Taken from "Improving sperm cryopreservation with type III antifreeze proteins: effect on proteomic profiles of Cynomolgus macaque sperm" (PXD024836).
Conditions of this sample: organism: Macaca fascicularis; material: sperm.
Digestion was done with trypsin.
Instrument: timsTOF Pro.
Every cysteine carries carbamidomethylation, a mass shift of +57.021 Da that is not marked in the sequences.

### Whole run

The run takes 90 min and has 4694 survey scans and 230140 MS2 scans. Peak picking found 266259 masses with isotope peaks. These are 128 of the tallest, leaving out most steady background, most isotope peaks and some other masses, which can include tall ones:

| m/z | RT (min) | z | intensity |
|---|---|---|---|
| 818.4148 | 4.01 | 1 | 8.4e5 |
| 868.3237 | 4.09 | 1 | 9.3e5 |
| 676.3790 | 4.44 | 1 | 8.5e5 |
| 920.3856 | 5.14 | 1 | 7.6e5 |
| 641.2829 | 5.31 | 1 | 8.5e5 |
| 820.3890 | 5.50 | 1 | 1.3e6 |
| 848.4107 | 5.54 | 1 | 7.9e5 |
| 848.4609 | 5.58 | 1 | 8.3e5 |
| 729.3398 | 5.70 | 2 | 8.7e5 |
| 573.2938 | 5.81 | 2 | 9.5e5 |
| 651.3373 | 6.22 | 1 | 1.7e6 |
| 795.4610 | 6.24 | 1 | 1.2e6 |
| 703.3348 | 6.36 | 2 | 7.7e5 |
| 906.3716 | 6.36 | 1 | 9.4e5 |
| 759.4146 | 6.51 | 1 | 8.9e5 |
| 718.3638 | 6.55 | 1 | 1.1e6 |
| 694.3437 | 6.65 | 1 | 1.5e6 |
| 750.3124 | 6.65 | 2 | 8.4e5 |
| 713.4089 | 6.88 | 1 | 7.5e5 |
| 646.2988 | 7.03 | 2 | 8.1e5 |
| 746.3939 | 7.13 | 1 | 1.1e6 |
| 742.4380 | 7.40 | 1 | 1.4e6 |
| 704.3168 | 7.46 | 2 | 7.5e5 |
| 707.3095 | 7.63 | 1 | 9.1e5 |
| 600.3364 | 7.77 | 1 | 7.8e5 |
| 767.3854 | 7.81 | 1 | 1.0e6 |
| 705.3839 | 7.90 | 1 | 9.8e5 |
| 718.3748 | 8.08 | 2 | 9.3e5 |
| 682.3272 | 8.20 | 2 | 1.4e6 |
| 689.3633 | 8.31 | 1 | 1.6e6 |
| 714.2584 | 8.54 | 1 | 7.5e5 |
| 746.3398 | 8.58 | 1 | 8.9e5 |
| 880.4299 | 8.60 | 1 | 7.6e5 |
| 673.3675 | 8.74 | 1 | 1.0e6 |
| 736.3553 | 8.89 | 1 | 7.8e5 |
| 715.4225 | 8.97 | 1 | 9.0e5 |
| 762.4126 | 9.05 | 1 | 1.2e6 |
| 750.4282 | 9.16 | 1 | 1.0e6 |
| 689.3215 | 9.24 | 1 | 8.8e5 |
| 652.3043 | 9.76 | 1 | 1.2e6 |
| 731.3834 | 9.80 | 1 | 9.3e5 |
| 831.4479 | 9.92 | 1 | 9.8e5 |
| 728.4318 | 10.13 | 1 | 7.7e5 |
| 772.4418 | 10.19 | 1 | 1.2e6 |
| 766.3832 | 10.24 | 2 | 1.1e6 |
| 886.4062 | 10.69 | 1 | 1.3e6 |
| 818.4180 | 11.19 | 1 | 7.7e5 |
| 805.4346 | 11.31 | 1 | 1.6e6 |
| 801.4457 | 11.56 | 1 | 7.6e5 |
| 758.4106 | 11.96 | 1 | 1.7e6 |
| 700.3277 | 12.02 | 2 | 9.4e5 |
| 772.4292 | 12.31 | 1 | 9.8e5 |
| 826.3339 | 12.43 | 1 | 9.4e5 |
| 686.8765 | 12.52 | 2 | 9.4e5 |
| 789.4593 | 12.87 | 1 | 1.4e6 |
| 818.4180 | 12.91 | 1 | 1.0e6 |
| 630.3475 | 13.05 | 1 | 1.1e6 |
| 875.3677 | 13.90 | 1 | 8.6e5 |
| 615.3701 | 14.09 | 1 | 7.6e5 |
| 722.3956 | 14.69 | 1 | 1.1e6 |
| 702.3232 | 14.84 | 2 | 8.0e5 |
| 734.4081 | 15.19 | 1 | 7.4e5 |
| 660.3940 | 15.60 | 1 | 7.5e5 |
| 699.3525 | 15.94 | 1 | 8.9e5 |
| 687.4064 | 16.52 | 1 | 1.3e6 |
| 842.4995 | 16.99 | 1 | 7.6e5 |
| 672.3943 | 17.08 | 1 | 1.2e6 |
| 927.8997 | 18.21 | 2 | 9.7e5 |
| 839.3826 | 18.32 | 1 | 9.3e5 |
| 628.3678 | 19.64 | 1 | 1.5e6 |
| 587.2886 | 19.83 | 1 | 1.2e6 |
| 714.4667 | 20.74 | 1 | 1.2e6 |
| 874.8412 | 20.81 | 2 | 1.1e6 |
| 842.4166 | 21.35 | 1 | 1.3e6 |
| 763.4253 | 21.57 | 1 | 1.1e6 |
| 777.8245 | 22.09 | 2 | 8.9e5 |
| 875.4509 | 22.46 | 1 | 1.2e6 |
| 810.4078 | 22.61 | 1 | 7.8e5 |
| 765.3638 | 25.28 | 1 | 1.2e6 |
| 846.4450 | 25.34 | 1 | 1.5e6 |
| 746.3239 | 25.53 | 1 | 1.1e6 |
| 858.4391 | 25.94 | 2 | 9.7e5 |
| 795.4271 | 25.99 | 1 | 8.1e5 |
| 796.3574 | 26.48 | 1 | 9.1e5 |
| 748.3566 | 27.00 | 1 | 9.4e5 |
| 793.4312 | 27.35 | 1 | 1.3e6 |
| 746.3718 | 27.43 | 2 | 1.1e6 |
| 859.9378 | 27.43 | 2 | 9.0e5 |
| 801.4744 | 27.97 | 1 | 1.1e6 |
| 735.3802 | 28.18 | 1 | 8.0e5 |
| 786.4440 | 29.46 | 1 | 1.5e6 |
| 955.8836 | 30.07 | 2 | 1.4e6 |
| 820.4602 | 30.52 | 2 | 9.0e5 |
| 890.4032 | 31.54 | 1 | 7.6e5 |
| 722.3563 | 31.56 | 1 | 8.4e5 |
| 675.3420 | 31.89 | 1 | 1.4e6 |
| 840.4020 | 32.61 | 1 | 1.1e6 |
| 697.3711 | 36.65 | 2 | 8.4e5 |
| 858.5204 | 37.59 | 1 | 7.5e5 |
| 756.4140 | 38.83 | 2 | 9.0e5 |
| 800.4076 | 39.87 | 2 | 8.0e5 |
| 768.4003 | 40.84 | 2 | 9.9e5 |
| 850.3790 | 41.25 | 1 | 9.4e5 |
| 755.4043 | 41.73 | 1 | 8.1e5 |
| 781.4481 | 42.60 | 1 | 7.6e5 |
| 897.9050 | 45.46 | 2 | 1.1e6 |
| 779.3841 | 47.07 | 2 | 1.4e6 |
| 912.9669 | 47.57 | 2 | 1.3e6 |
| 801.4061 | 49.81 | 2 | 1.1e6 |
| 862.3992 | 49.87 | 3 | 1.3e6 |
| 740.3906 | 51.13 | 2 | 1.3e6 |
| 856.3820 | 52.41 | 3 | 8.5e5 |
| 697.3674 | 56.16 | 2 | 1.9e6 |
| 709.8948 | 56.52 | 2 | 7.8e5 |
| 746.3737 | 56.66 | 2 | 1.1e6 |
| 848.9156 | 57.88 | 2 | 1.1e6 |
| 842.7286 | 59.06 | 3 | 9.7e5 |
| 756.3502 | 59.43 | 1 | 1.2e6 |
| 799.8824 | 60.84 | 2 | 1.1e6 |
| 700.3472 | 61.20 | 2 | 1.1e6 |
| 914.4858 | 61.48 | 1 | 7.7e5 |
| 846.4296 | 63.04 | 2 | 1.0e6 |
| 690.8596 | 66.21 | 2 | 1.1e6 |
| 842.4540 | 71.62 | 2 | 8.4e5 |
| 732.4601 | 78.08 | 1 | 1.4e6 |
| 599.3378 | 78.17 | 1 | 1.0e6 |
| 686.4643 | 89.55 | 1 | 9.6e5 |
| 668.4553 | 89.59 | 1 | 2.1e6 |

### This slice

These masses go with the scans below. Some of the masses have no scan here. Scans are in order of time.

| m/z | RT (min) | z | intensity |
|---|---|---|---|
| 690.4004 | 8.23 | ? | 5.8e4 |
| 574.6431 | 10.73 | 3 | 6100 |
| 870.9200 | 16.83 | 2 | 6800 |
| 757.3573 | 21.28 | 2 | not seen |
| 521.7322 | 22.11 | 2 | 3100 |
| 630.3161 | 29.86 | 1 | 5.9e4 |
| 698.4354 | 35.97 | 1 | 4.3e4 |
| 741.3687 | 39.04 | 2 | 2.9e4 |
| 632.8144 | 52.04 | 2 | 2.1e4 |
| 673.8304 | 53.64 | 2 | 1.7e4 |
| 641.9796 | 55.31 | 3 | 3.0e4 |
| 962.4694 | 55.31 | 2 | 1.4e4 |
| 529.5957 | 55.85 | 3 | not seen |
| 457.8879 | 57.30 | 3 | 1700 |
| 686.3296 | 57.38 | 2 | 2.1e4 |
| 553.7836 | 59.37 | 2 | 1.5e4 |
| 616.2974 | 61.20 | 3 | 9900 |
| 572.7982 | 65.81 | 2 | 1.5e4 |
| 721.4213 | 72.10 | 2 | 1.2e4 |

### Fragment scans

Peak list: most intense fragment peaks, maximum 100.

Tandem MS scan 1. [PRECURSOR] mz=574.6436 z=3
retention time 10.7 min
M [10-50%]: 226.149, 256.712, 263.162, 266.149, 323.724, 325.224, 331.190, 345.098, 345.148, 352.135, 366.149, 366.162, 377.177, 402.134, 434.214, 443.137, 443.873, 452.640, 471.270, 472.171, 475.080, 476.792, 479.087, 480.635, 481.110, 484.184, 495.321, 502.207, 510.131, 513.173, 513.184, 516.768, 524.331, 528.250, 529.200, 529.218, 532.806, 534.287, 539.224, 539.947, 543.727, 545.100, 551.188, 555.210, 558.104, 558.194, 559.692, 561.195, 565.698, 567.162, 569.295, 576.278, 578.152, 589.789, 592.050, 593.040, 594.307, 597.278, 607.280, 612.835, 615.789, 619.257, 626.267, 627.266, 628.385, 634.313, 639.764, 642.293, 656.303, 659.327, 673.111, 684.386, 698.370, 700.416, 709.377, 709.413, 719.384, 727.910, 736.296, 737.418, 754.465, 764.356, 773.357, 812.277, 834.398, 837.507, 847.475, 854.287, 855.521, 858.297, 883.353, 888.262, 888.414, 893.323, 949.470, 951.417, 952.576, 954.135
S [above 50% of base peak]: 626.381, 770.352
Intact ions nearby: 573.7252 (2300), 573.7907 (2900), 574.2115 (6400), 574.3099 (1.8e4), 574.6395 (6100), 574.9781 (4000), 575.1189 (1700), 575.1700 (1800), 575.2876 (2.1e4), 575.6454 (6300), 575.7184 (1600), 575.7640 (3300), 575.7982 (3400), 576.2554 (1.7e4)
Peptide call: NHNYLQPTKPVVSPK
ID confidence: 0.90
Marked peaks: 770.352 [b(6)]; 626.381 [y(6)]; 642.293 [b(5)]; 331.190 [y(3)]; 855.521 [y(8)]; 529.218 [b(4)]; 952.576 [y(9)]; 951.417 [b(8)-NH3]; 476.792 [y(9)++]; 366.149 [b(3)]; 837.507 [y(8)-H2O]

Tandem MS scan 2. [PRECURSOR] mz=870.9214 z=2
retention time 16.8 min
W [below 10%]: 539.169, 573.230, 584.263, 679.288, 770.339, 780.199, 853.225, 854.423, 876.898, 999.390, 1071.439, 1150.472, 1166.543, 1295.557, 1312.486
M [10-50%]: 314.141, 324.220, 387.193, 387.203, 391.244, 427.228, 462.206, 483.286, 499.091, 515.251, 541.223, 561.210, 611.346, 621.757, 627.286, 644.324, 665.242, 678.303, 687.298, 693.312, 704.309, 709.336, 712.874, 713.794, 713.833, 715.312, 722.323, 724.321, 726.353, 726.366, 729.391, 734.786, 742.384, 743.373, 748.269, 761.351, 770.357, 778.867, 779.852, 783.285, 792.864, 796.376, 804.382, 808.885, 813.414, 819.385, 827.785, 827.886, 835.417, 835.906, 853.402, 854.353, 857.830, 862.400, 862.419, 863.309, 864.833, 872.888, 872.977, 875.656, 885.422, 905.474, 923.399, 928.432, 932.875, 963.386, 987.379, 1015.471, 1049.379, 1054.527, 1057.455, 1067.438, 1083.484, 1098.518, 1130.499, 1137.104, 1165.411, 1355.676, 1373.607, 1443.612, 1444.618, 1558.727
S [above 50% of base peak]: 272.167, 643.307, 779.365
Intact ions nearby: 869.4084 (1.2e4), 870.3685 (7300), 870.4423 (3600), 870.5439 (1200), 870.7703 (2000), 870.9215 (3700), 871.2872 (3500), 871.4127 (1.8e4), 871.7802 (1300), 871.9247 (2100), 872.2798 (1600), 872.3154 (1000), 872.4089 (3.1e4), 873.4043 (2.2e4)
Peptide call: ALLANQDSGEVQQDPR
ID confidence: 0.99
Marked peaks: 643.307 [y(5)]; 272.167 [y(2)]; 1130.499 [y(10)]; 611.346 [b(6)]; 515.251 [y(4)]; 722.323 [y(13)++]; 928.432 [y(8)]; 853.402 [b(9)-NH3]; 1015.471 [y(9)]; 742.384 [y(6)]; 1098.518 [b(11)]; 726.366 [b(7)]; 835.417 [y(15)++]; 778.867 [y(14)++]; 709.336 [b(7)-NH3]; 387.203 [y(3)]; 862.419 [precursor-NH3++]; 483.286 [b(5)]; 713.794 [y(13)-NH3++]; 770.357 [y(14)-NH3++]; 678.303 [y(12)-NH3++]; 427.228 [internal-LANQ]; 314.141 [internal-ANQ]; 796.376 [b(8)-NH3]; 813.414 [b(8)]; 1443.612 [y(13)]

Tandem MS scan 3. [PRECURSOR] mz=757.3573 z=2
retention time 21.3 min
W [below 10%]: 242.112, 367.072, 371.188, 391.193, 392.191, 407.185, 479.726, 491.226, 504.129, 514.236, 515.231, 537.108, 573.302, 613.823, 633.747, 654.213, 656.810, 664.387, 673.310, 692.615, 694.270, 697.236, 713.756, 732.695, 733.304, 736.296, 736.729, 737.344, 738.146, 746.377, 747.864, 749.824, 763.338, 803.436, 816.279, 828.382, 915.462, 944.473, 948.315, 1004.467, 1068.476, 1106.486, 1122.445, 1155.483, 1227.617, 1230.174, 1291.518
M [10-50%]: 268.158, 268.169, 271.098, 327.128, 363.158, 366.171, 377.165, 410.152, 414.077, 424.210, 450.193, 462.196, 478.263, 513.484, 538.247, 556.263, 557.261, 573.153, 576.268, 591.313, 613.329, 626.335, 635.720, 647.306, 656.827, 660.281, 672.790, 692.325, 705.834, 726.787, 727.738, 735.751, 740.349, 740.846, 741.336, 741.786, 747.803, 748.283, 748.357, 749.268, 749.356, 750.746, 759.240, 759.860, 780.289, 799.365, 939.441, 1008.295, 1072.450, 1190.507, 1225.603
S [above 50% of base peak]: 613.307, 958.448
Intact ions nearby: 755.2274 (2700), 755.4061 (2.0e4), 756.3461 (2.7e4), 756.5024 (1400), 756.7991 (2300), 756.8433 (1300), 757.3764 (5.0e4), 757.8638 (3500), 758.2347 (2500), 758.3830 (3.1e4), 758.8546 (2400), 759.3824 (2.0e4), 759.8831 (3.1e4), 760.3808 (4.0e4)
Peptide call: NSSPGLPDVAESQGR
ID confidence: 0.90
Marked peaks: 613.307 [y(12)++]; 958.448 [y(9)]; 1225.603 [y(12)]; 656.827 [y(13)++]; 647.306 [y(6)]; 748.357 [precursor-H2O++]; 556.263 [b(6)]; 576.268 [y(5)]; 271.098 [b(3)-H2O]; 538.247 [b(6)-H2O]; 746.377 [y(7)]; 242.112 [internal-SPG]; 479.726 [y(9)++]

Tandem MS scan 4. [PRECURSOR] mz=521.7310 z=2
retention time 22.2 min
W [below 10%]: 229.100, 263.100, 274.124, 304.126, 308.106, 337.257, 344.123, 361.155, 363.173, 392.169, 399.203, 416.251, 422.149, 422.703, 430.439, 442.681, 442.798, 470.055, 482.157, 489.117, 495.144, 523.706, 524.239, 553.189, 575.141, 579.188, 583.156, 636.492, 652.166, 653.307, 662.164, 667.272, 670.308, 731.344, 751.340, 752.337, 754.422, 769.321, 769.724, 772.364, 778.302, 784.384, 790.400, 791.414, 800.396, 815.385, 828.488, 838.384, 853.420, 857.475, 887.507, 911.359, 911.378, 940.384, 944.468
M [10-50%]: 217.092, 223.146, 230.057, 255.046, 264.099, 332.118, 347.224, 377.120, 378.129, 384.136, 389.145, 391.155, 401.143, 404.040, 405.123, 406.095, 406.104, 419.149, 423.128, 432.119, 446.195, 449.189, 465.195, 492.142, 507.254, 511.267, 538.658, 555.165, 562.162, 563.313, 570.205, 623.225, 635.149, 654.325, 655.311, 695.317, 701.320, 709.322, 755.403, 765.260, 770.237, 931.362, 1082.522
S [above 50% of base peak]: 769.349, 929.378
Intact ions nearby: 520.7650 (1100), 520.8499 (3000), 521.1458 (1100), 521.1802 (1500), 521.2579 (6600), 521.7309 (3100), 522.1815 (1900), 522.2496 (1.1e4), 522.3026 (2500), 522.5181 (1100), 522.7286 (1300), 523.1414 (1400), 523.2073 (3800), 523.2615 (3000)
Peptide call: LCDFCSLK
ID confidence: 0.99
Marked peaks: 769.349 [y(6)]; 929.378 [y(7)]; 507.254 [y(4)]; 389.145 [b(3)]; 423.128 [internal-CDF]; 347.224 [y(3)]; 465.195 [y(7)++]; 654.325 [y(5)]; 765.260 [b(6)-H2O]; 361.155 [a(3)]; 751.340 [y(6)-H2O]; 911.378 [y(7)-H2O]; 583.156 [internal-CDFC]; 274.124 [b(2)]

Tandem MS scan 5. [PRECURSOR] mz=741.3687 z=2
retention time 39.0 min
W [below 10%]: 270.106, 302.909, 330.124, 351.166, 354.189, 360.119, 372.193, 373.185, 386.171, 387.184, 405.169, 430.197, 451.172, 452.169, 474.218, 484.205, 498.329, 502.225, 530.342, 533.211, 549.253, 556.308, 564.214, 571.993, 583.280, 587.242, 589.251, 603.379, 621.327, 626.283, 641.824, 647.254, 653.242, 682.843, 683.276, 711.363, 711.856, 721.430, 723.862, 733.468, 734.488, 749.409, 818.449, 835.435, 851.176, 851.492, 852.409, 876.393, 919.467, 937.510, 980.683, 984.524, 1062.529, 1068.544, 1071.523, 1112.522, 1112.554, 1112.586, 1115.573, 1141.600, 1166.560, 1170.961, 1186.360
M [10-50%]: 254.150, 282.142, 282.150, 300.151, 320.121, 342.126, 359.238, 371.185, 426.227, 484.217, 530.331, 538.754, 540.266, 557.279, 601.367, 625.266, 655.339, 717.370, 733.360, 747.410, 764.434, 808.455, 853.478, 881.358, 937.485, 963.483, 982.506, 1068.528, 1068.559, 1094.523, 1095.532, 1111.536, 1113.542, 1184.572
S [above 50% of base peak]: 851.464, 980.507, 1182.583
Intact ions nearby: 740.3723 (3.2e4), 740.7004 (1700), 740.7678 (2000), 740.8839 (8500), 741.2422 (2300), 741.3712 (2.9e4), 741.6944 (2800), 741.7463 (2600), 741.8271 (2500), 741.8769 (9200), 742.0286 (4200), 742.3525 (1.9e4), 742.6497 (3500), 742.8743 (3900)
Peptide call: EAVAMESYAK(carb)ALR
ID confidence: 0.90
Marked peaks: 851.464 [y(7)]; 980.507 [y(8)]; 1182.583 [y(10)]; 300.151 [b(3)]; 764.434 [y(6)]; 1111.536 [y(9)]; 601.367 [y(5)]; 371.185 [b(4)]; 282.142 [b(3)-H2O]; 747.410 [y(6)-NH3]; 359.238 [y(3)]; 484.217 [b(5)-H2O]; 881.358 [b(8)]; 1095.532 [y(9)-NH3 iso1]; 963.483 [y(8)-NH3]; 1094.523 [y(9)-NH3]; 583.280 [y(10)-NH3++]; 589.251 [b(11)-NH3++]; 373.185 [internal-AVAM]; 530.342 [y(4)]; 502.225 [b(5)]

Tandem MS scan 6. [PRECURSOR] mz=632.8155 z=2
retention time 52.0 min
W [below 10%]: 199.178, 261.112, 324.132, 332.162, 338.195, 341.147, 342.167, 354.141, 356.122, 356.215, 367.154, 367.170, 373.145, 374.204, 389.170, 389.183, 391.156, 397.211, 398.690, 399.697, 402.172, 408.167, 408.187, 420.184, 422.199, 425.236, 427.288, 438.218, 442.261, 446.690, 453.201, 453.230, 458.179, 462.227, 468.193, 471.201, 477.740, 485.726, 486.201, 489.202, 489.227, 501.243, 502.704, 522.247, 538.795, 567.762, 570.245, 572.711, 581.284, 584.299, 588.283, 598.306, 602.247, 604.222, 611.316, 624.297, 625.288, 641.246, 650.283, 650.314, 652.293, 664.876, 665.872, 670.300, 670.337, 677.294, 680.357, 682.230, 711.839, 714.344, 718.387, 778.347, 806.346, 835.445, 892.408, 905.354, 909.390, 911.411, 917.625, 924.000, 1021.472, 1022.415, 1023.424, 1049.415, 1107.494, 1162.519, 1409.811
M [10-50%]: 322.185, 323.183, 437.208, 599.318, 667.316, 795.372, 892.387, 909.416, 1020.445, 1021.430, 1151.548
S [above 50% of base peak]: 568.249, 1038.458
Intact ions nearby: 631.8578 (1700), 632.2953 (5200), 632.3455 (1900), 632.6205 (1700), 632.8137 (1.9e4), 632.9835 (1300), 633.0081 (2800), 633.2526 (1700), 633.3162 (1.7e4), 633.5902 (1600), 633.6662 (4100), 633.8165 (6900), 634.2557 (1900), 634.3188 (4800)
Peptide call: IIENQVMDFR
ID confidence: 0.99
Marked peaks: 1038.458 [y(8)]; 568.249 [y(4)]; 909.416 [y(7)]; 795.372 [y(6)]; 322.185 [y(2)]; 667.316 [y(5)]; 437.208 [y(3)]; 1021.430 [y(8)-NH3]; 1020.445 [y(8)-H2O]; 892.387 [y(7)-NH3]; 1151.548 [y(9)]; 778.347 [y(6)-NH3]; 420.184 [y(3)-NH3]; 650.283 [y(5)-NH3]; 581.284 [b(5)-NH3]; 389.183 [y(6)-H2O++]; 453.230 [b(4)-NH3]; 567.762 [y(9)-NH3++]; 199.178 [a(2)]; 680.357 [b(6)-NH3]; 356.215 [b(3)]; 624.297 [precursor-NH3++]

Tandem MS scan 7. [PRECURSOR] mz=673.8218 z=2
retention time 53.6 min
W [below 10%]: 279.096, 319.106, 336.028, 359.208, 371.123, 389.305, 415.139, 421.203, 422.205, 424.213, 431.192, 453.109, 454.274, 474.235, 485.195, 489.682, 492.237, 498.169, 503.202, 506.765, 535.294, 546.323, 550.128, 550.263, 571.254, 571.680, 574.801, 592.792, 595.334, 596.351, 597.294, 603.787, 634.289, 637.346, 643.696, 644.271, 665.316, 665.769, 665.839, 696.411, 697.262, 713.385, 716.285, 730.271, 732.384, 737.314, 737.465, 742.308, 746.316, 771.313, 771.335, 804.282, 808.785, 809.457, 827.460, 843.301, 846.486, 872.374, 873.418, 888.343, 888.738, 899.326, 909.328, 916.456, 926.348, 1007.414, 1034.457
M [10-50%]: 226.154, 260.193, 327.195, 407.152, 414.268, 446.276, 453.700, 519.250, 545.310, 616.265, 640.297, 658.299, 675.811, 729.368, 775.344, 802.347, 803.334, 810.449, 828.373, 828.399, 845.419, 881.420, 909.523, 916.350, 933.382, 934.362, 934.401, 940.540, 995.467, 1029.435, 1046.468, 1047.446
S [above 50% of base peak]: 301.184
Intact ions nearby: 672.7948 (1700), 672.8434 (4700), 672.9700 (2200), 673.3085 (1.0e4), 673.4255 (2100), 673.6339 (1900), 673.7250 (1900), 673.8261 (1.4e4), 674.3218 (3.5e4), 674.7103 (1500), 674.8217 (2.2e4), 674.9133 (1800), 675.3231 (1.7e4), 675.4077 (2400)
Peptide call: YGD(-h2o)LANWMIPGK
ID confidence: 0.85
Marked peaks: 301.184 [y(3)]; 616.265 [b(6)]; 414.268 [y(4)]; 933.382 [b(8)]; 802.347 [b(7)]; 1046.468 [b(9)]; 545.310 [y(5)]; 1029.435 [b(9)-NH3]; 916.350 [b(8)-NH3]; 845.419 [y(7)]; 828.399 [y(7)-NH3]; 431.192 [b(4)]; 503.202 [internal-ANWM]; 506.765 [y(9)-NH3++]; 665.316 [precursor-NH3++]; 916.456 [y(8)]

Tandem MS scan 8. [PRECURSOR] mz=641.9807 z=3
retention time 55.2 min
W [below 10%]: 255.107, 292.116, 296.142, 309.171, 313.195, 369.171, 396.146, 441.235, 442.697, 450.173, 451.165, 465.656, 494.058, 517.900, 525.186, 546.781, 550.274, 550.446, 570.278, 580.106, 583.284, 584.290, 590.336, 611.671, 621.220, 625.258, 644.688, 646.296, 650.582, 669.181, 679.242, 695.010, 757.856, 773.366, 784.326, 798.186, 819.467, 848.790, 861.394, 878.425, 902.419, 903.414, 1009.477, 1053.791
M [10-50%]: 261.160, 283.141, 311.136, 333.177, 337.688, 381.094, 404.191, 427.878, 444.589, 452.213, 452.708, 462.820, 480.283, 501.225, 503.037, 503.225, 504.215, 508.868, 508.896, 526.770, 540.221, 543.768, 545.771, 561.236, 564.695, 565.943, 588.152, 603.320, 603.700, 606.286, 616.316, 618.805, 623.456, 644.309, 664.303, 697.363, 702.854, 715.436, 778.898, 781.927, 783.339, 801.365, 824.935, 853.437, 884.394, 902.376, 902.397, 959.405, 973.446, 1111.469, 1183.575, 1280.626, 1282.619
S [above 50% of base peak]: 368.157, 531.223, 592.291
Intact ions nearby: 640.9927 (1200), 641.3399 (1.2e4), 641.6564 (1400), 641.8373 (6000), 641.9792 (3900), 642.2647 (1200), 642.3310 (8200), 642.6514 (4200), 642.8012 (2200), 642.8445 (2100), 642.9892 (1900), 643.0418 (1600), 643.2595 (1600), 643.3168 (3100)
Peptide call: GYFYIPPLATHTICDR
ID confidence: 0.99
Marked peaks: 592.291 [y(10)++]; 368.157 [b(3)]; 531.223 [b(4)]; 1183.575 [y(10)]; 697.363 [y(12)++]; 1280.626 [y(11)]; 664.303 [y(5)]; 973.446 [y(8)]; 503.225 [a(4)]; 801.365 [y(6)]; 778.898 [y(13)++]; 884.394 [y(7)-H2O]; 644.309 [b(5)]; 783.339 [y(6)-H2O]; 543.768 [y(9)++]; 646.296 [y(5)-H2O]; 583.284 [y(10)-H2O++]; 442.697 [y(7)-H2O++]; 450.173 [y(3)]; 784.326 [y(6)-NH3]; 903.414 [y(7) iso1]; 902.419 [y(7)]

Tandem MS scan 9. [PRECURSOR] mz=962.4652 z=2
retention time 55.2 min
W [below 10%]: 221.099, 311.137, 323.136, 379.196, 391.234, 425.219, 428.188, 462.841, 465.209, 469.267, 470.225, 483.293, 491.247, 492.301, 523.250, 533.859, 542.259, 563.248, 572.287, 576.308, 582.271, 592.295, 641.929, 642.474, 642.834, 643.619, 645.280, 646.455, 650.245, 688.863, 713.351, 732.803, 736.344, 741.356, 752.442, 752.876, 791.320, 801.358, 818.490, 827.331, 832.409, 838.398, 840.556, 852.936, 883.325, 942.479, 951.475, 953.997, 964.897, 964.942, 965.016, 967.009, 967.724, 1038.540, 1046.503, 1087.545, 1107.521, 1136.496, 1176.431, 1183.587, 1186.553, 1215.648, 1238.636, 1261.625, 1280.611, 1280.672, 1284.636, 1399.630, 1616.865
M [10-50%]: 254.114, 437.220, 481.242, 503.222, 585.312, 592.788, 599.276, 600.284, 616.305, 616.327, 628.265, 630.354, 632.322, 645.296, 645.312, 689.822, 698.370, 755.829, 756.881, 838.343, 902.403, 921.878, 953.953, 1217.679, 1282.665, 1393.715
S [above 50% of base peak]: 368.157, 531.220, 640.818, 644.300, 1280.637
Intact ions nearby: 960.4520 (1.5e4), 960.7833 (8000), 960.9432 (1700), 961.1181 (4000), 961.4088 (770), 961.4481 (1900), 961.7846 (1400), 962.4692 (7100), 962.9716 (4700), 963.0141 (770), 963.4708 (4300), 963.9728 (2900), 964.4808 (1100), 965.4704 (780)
The same neutral mass as scan 8, at another charge and at about the same time. The peaks in common include scan 8's b(3), b(4), b(5), y(6), y(7), y(10), y(10)++ and y(11).
Peptide call: GYFYIPPLATHTICDR
ID confidence: 0.90
Marked peaks: 640.818 [y(11)++]; 644.300 [b(5)]; 531.220 [b(4)]; 1280.637 [y(11)]; 368.157 [b(3)]; 503.222 [a(4)]; 616.305 [a(5)]; 902.403 [y(7)]; 1393.715 [y(12)]; 953.953 [precursor-NH3++]; 741.356 [b(6)]; 838.398 [b(7)]; 592.295 [y(10)++]; 1183.587 [y(10)]; 951.475 [b(8)]; 801.358 [y(6)]; 563.248 [y(4)]

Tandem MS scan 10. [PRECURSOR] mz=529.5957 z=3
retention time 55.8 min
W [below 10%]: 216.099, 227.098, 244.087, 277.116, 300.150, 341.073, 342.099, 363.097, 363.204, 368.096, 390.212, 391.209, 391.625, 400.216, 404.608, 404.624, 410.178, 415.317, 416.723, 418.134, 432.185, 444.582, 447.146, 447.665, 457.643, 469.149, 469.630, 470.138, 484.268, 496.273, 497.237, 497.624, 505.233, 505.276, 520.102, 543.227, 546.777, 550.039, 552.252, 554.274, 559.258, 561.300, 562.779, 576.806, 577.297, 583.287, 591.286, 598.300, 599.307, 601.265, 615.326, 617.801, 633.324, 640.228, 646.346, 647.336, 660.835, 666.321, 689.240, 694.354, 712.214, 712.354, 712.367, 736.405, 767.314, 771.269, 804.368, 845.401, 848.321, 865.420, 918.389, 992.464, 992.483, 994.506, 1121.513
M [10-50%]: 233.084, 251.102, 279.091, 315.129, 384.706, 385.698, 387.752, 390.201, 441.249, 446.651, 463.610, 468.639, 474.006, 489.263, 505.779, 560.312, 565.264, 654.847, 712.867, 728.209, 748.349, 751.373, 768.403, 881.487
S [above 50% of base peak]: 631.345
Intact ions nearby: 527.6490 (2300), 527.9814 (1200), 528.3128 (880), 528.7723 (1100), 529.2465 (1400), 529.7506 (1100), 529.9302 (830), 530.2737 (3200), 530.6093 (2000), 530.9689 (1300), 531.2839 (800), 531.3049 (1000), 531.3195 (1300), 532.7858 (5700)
Peptide call: YDLADQLHAAVGASR
ID confidence: 0.99
Marked peaks: 631.345 [y(7)]; 768.403 [y(8)]; 881.487 [y(9)]; 560.312 [y(6)]; 384.706 [y(8)++]; 279.091 [b(2)]; 251.102 [a(2)]; 315.129 [internal-ADQ]; 441.249 [y(9)++]; 751.373 [y(8)-NH3]; 654.847 [y(13)++]; 505.276 [y(10)++]; 505.233 [b(9)-H2O++]; 712.367 [y(14)++]; 562.779 [y(11)++]; 300.150 [internal-DLA]; 554.274 [y(11)-NH3++]; 496.273 [y(10)-H2O++]; 598.300 [y(12)++]; 390.212 [y(4)]; 646.346 [y(13)-NH3++]

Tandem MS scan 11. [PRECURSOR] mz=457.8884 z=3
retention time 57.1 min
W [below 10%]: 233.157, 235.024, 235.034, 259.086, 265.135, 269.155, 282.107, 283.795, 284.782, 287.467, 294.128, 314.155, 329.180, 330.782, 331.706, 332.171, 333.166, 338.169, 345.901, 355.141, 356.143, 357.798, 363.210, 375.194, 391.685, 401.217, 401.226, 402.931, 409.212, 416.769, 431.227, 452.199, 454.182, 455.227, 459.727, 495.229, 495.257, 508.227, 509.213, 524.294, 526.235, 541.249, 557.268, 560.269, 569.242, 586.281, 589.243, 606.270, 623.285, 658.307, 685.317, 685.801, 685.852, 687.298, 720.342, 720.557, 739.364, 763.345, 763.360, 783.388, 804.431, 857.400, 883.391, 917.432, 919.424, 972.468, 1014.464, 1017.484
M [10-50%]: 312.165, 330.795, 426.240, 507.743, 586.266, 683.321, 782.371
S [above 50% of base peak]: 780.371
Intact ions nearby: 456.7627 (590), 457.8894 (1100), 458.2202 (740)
Peptide call: PYPPHPPCPPGR
ID confidence: 0.99
Marked peaks: 780.371 [y(7)]; 683.321 [y(6)]; 426.240 [y(4)]; 507.743 [y(9)++]; 586.266 [y(5)]; 312.165 [y(3)-NH3]; 763.345 [y(7)-NH3]; 569.242 [y(5)-NH3]; 409.212 [y(4)-NH3]; 509.213 [internal-PCPPG]; 332.171 [internal-PPH]; 355.141 [internal-PPC]; 917.432 [y(8)]; 495.229 [internal-YPPH]; 455.227 [b(4)]

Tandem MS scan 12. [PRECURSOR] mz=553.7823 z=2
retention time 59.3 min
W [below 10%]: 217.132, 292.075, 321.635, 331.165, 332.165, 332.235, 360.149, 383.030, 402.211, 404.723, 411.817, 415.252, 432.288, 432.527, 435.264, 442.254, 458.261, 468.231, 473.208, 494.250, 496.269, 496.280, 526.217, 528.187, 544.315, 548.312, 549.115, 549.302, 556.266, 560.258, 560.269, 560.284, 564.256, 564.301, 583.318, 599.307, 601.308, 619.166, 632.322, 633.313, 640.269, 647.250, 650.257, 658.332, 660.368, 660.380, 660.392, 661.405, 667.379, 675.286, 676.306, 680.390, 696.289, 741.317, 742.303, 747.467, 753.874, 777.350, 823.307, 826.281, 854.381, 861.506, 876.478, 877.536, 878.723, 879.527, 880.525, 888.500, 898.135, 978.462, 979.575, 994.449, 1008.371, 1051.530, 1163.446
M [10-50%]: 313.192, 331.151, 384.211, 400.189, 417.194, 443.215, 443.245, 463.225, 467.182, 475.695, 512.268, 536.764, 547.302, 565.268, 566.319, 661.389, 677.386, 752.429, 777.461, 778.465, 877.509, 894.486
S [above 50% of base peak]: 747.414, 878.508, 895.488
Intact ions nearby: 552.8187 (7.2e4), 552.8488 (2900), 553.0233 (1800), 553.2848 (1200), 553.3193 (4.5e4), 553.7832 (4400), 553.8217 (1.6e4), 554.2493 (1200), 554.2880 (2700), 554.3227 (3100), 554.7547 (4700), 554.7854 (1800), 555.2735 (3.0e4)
Peptide call: DPFSLDTLAK
ID confidence: 0.99
Marked peaks: 747.414 [y(7)]; 894.486 [y(8)]; 547.302 [y(5)]; 417.194 [internal-SLDT]; 443.245 [internal-LDTL]; 560.269 [b(5)]; 415.252 [y(4)-NH3]; 675.286 [b(6)]; 496.280 [y(9)++]; 876.478 [y(8)-H2O]; 332.165 [a(3)]; 432.288 [y(4)]; 360.149 [b(3)]; 660.392 [y(6)]

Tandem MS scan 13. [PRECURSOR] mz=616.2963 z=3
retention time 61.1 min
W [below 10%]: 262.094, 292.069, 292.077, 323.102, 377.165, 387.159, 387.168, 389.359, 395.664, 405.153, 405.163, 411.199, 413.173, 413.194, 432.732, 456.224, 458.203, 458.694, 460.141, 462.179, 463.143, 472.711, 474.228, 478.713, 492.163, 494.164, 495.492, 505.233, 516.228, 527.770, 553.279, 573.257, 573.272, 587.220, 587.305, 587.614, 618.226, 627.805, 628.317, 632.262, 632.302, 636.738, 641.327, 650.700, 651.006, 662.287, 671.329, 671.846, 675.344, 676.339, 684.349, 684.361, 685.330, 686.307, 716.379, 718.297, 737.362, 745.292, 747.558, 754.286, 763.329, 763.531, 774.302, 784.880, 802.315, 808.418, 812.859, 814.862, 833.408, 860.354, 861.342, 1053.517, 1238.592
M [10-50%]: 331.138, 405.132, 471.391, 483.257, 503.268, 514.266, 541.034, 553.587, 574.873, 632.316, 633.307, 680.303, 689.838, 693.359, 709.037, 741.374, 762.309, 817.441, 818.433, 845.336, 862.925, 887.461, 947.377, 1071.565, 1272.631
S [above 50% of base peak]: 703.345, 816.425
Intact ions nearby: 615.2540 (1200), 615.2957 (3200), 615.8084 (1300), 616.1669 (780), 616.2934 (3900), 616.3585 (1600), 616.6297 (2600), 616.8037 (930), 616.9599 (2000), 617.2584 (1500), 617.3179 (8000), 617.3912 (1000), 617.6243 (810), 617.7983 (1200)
Peptide call: AVCMLSNTT(-h2o)AIAEAWAR
ID confidence: 0.65
Not ruled out: AVCMLSNT(-h2o)TAIAEAWAR [0.20]
Marked peaks (best match): 703.345 [y(6)]; 816.425 [y(7)]; 503.268 [y(4)]; 887.461 [y(8)]; 1071.565 [y(10)]; 331.138 [b(3)]; 632.316 [y(5)]; 1272.631 [y(12)]; 693.359 [y(13)++]; 686.307 [y(6)-NH3]; 1053.517 [y(10)-H2O]; 627.805 [y(12)-H2O++]; 684.361 [y(13)-H2O++]; 685.330 [y(6)-H2O]; 527.770 [y(10)-NH3++]; 628.317 [y(12)-NH3++]; 860.354 [b(8)-NH3]; 462.179 [b(4)]; 662.287 [b(6)]

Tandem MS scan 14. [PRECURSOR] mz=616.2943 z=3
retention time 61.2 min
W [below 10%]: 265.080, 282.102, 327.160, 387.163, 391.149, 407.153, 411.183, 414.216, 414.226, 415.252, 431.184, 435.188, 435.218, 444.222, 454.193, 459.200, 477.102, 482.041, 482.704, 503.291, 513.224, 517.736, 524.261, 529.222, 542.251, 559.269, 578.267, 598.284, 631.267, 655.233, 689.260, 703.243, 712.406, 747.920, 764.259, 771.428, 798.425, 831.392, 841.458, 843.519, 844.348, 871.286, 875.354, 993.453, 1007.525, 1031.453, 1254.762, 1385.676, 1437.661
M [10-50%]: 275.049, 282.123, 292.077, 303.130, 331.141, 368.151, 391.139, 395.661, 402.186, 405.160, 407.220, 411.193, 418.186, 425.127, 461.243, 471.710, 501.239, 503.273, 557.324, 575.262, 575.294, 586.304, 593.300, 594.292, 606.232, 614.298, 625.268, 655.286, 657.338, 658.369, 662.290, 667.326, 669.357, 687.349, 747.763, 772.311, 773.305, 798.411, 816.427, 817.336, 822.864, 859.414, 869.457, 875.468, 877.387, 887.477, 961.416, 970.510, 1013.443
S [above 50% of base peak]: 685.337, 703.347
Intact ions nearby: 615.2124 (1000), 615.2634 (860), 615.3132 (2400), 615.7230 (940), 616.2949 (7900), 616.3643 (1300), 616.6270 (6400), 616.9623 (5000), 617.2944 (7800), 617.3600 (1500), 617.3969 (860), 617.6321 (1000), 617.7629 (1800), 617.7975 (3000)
Peptide call: not identified

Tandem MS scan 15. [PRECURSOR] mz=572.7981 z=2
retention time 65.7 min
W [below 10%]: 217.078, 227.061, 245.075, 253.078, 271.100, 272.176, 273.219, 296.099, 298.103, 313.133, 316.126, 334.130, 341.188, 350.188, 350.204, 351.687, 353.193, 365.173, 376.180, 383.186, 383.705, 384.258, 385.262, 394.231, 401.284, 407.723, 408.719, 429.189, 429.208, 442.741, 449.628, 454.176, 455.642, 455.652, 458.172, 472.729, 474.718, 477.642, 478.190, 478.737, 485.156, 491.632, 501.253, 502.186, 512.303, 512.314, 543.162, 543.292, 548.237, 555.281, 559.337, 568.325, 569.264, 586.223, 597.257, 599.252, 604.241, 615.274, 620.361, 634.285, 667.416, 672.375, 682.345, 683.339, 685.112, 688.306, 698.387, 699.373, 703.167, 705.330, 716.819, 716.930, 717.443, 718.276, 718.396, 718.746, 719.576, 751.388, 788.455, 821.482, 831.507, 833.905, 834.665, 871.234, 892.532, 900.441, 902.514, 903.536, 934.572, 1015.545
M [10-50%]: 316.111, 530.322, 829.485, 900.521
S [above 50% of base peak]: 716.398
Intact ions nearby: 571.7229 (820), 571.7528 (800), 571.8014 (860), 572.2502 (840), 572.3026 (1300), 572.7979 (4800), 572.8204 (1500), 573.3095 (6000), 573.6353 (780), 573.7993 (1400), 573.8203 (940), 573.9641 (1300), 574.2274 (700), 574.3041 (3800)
Peptide call: EDAIWELLR
ID confidence: 0.99
Marked peaks: 716.398 [y(5)]; 829.485 [y(6)]; 530.322 [y(4)]; 900.521 [y(7)]; 316.111 [b(3)]; 429.208 [internal-IWE]; 597.257 [b(5)-H2O]; 401.284 [y(3)]; 245.075 [b(2)]; 1015.545 [y(8)]; 350.188 [y(5)-NH3++]; 512.314 [y(4)-H2O]; 298.103 [b(3)-H2O]; 217.078 [a(2)]; 698.387 [y(5)-H2O]; 429.189 [b(4)]; 316.126 [internal-WE]; 227.061 [b(2)-H2O]; 699.373 [y(5)-NH3]; 384.258 [y(3)-NH3]; 615.274 [b(5)]

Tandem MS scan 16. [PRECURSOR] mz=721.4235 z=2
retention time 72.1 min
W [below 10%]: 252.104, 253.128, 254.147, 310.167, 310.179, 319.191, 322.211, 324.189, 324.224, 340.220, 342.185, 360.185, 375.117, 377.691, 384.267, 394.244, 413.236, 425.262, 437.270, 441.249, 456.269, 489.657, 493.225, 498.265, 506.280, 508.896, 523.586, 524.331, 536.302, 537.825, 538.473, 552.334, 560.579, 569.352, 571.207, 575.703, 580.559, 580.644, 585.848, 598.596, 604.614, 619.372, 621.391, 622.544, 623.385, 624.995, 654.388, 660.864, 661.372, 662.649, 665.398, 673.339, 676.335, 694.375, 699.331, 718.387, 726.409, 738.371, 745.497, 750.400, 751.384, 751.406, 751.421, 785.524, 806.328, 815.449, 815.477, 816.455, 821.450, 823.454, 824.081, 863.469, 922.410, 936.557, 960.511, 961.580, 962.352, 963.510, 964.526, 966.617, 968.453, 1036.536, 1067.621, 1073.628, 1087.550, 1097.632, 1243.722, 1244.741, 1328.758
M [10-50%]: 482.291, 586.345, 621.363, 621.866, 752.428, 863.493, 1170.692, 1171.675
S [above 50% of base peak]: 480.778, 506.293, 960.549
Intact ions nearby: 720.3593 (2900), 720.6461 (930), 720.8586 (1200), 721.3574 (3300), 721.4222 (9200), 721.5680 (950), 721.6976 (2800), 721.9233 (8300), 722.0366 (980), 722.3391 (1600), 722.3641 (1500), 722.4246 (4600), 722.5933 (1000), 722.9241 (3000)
Peptide call: VVPAAGTVPAPLPPR
ID confidence: 0.35
Not ruled out: VRIISGSPLGSLSR [0.05]
Marked peaks (best match): 960.549 [b(11)]; 1170.692 [b(13)]; 863.493 [b(10)]; 1073.628 [b(12)]; 1243.722 [y(13)]

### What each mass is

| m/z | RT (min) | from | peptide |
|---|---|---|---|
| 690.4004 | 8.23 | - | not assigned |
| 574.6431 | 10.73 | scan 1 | NHNYLQPTKPVVSPK |
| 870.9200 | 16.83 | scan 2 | ALLANQDSGEVQQDPR |
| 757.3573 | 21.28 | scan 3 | NSSPGLPDVAESQGR |
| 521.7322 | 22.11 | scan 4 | LCDFCSLK |
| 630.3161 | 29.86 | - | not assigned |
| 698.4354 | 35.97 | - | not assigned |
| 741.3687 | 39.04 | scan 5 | EAVAMESYAK(carb)ALR |
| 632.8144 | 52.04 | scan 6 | IIENQVMDFR |
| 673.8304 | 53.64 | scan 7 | YGD(-h2o)LANWMIPGK |
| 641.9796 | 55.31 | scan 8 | GYFYIPPLATHTICDR |
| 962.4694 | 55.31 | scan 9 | GYFYIPPLATHTICDR |
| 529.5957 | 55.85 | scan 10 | YDLADQLHAAVGASR |
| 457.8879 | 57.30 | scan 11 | PYPPHPPCPPGR |
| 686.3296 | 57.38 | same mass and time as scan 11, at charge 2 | PYPPHPPCPPGR |
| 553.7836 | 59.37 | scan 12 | DPFSLDTLAK |
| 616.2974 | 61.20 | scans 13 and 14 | AVCMLSNTT(-h2o)AIAEAWAR (site uncertain) |
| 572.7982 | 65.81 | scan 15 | EDAIWELLR |
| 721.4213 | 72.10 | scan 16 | VVPAAGTVPAPLPPR (only a guess) |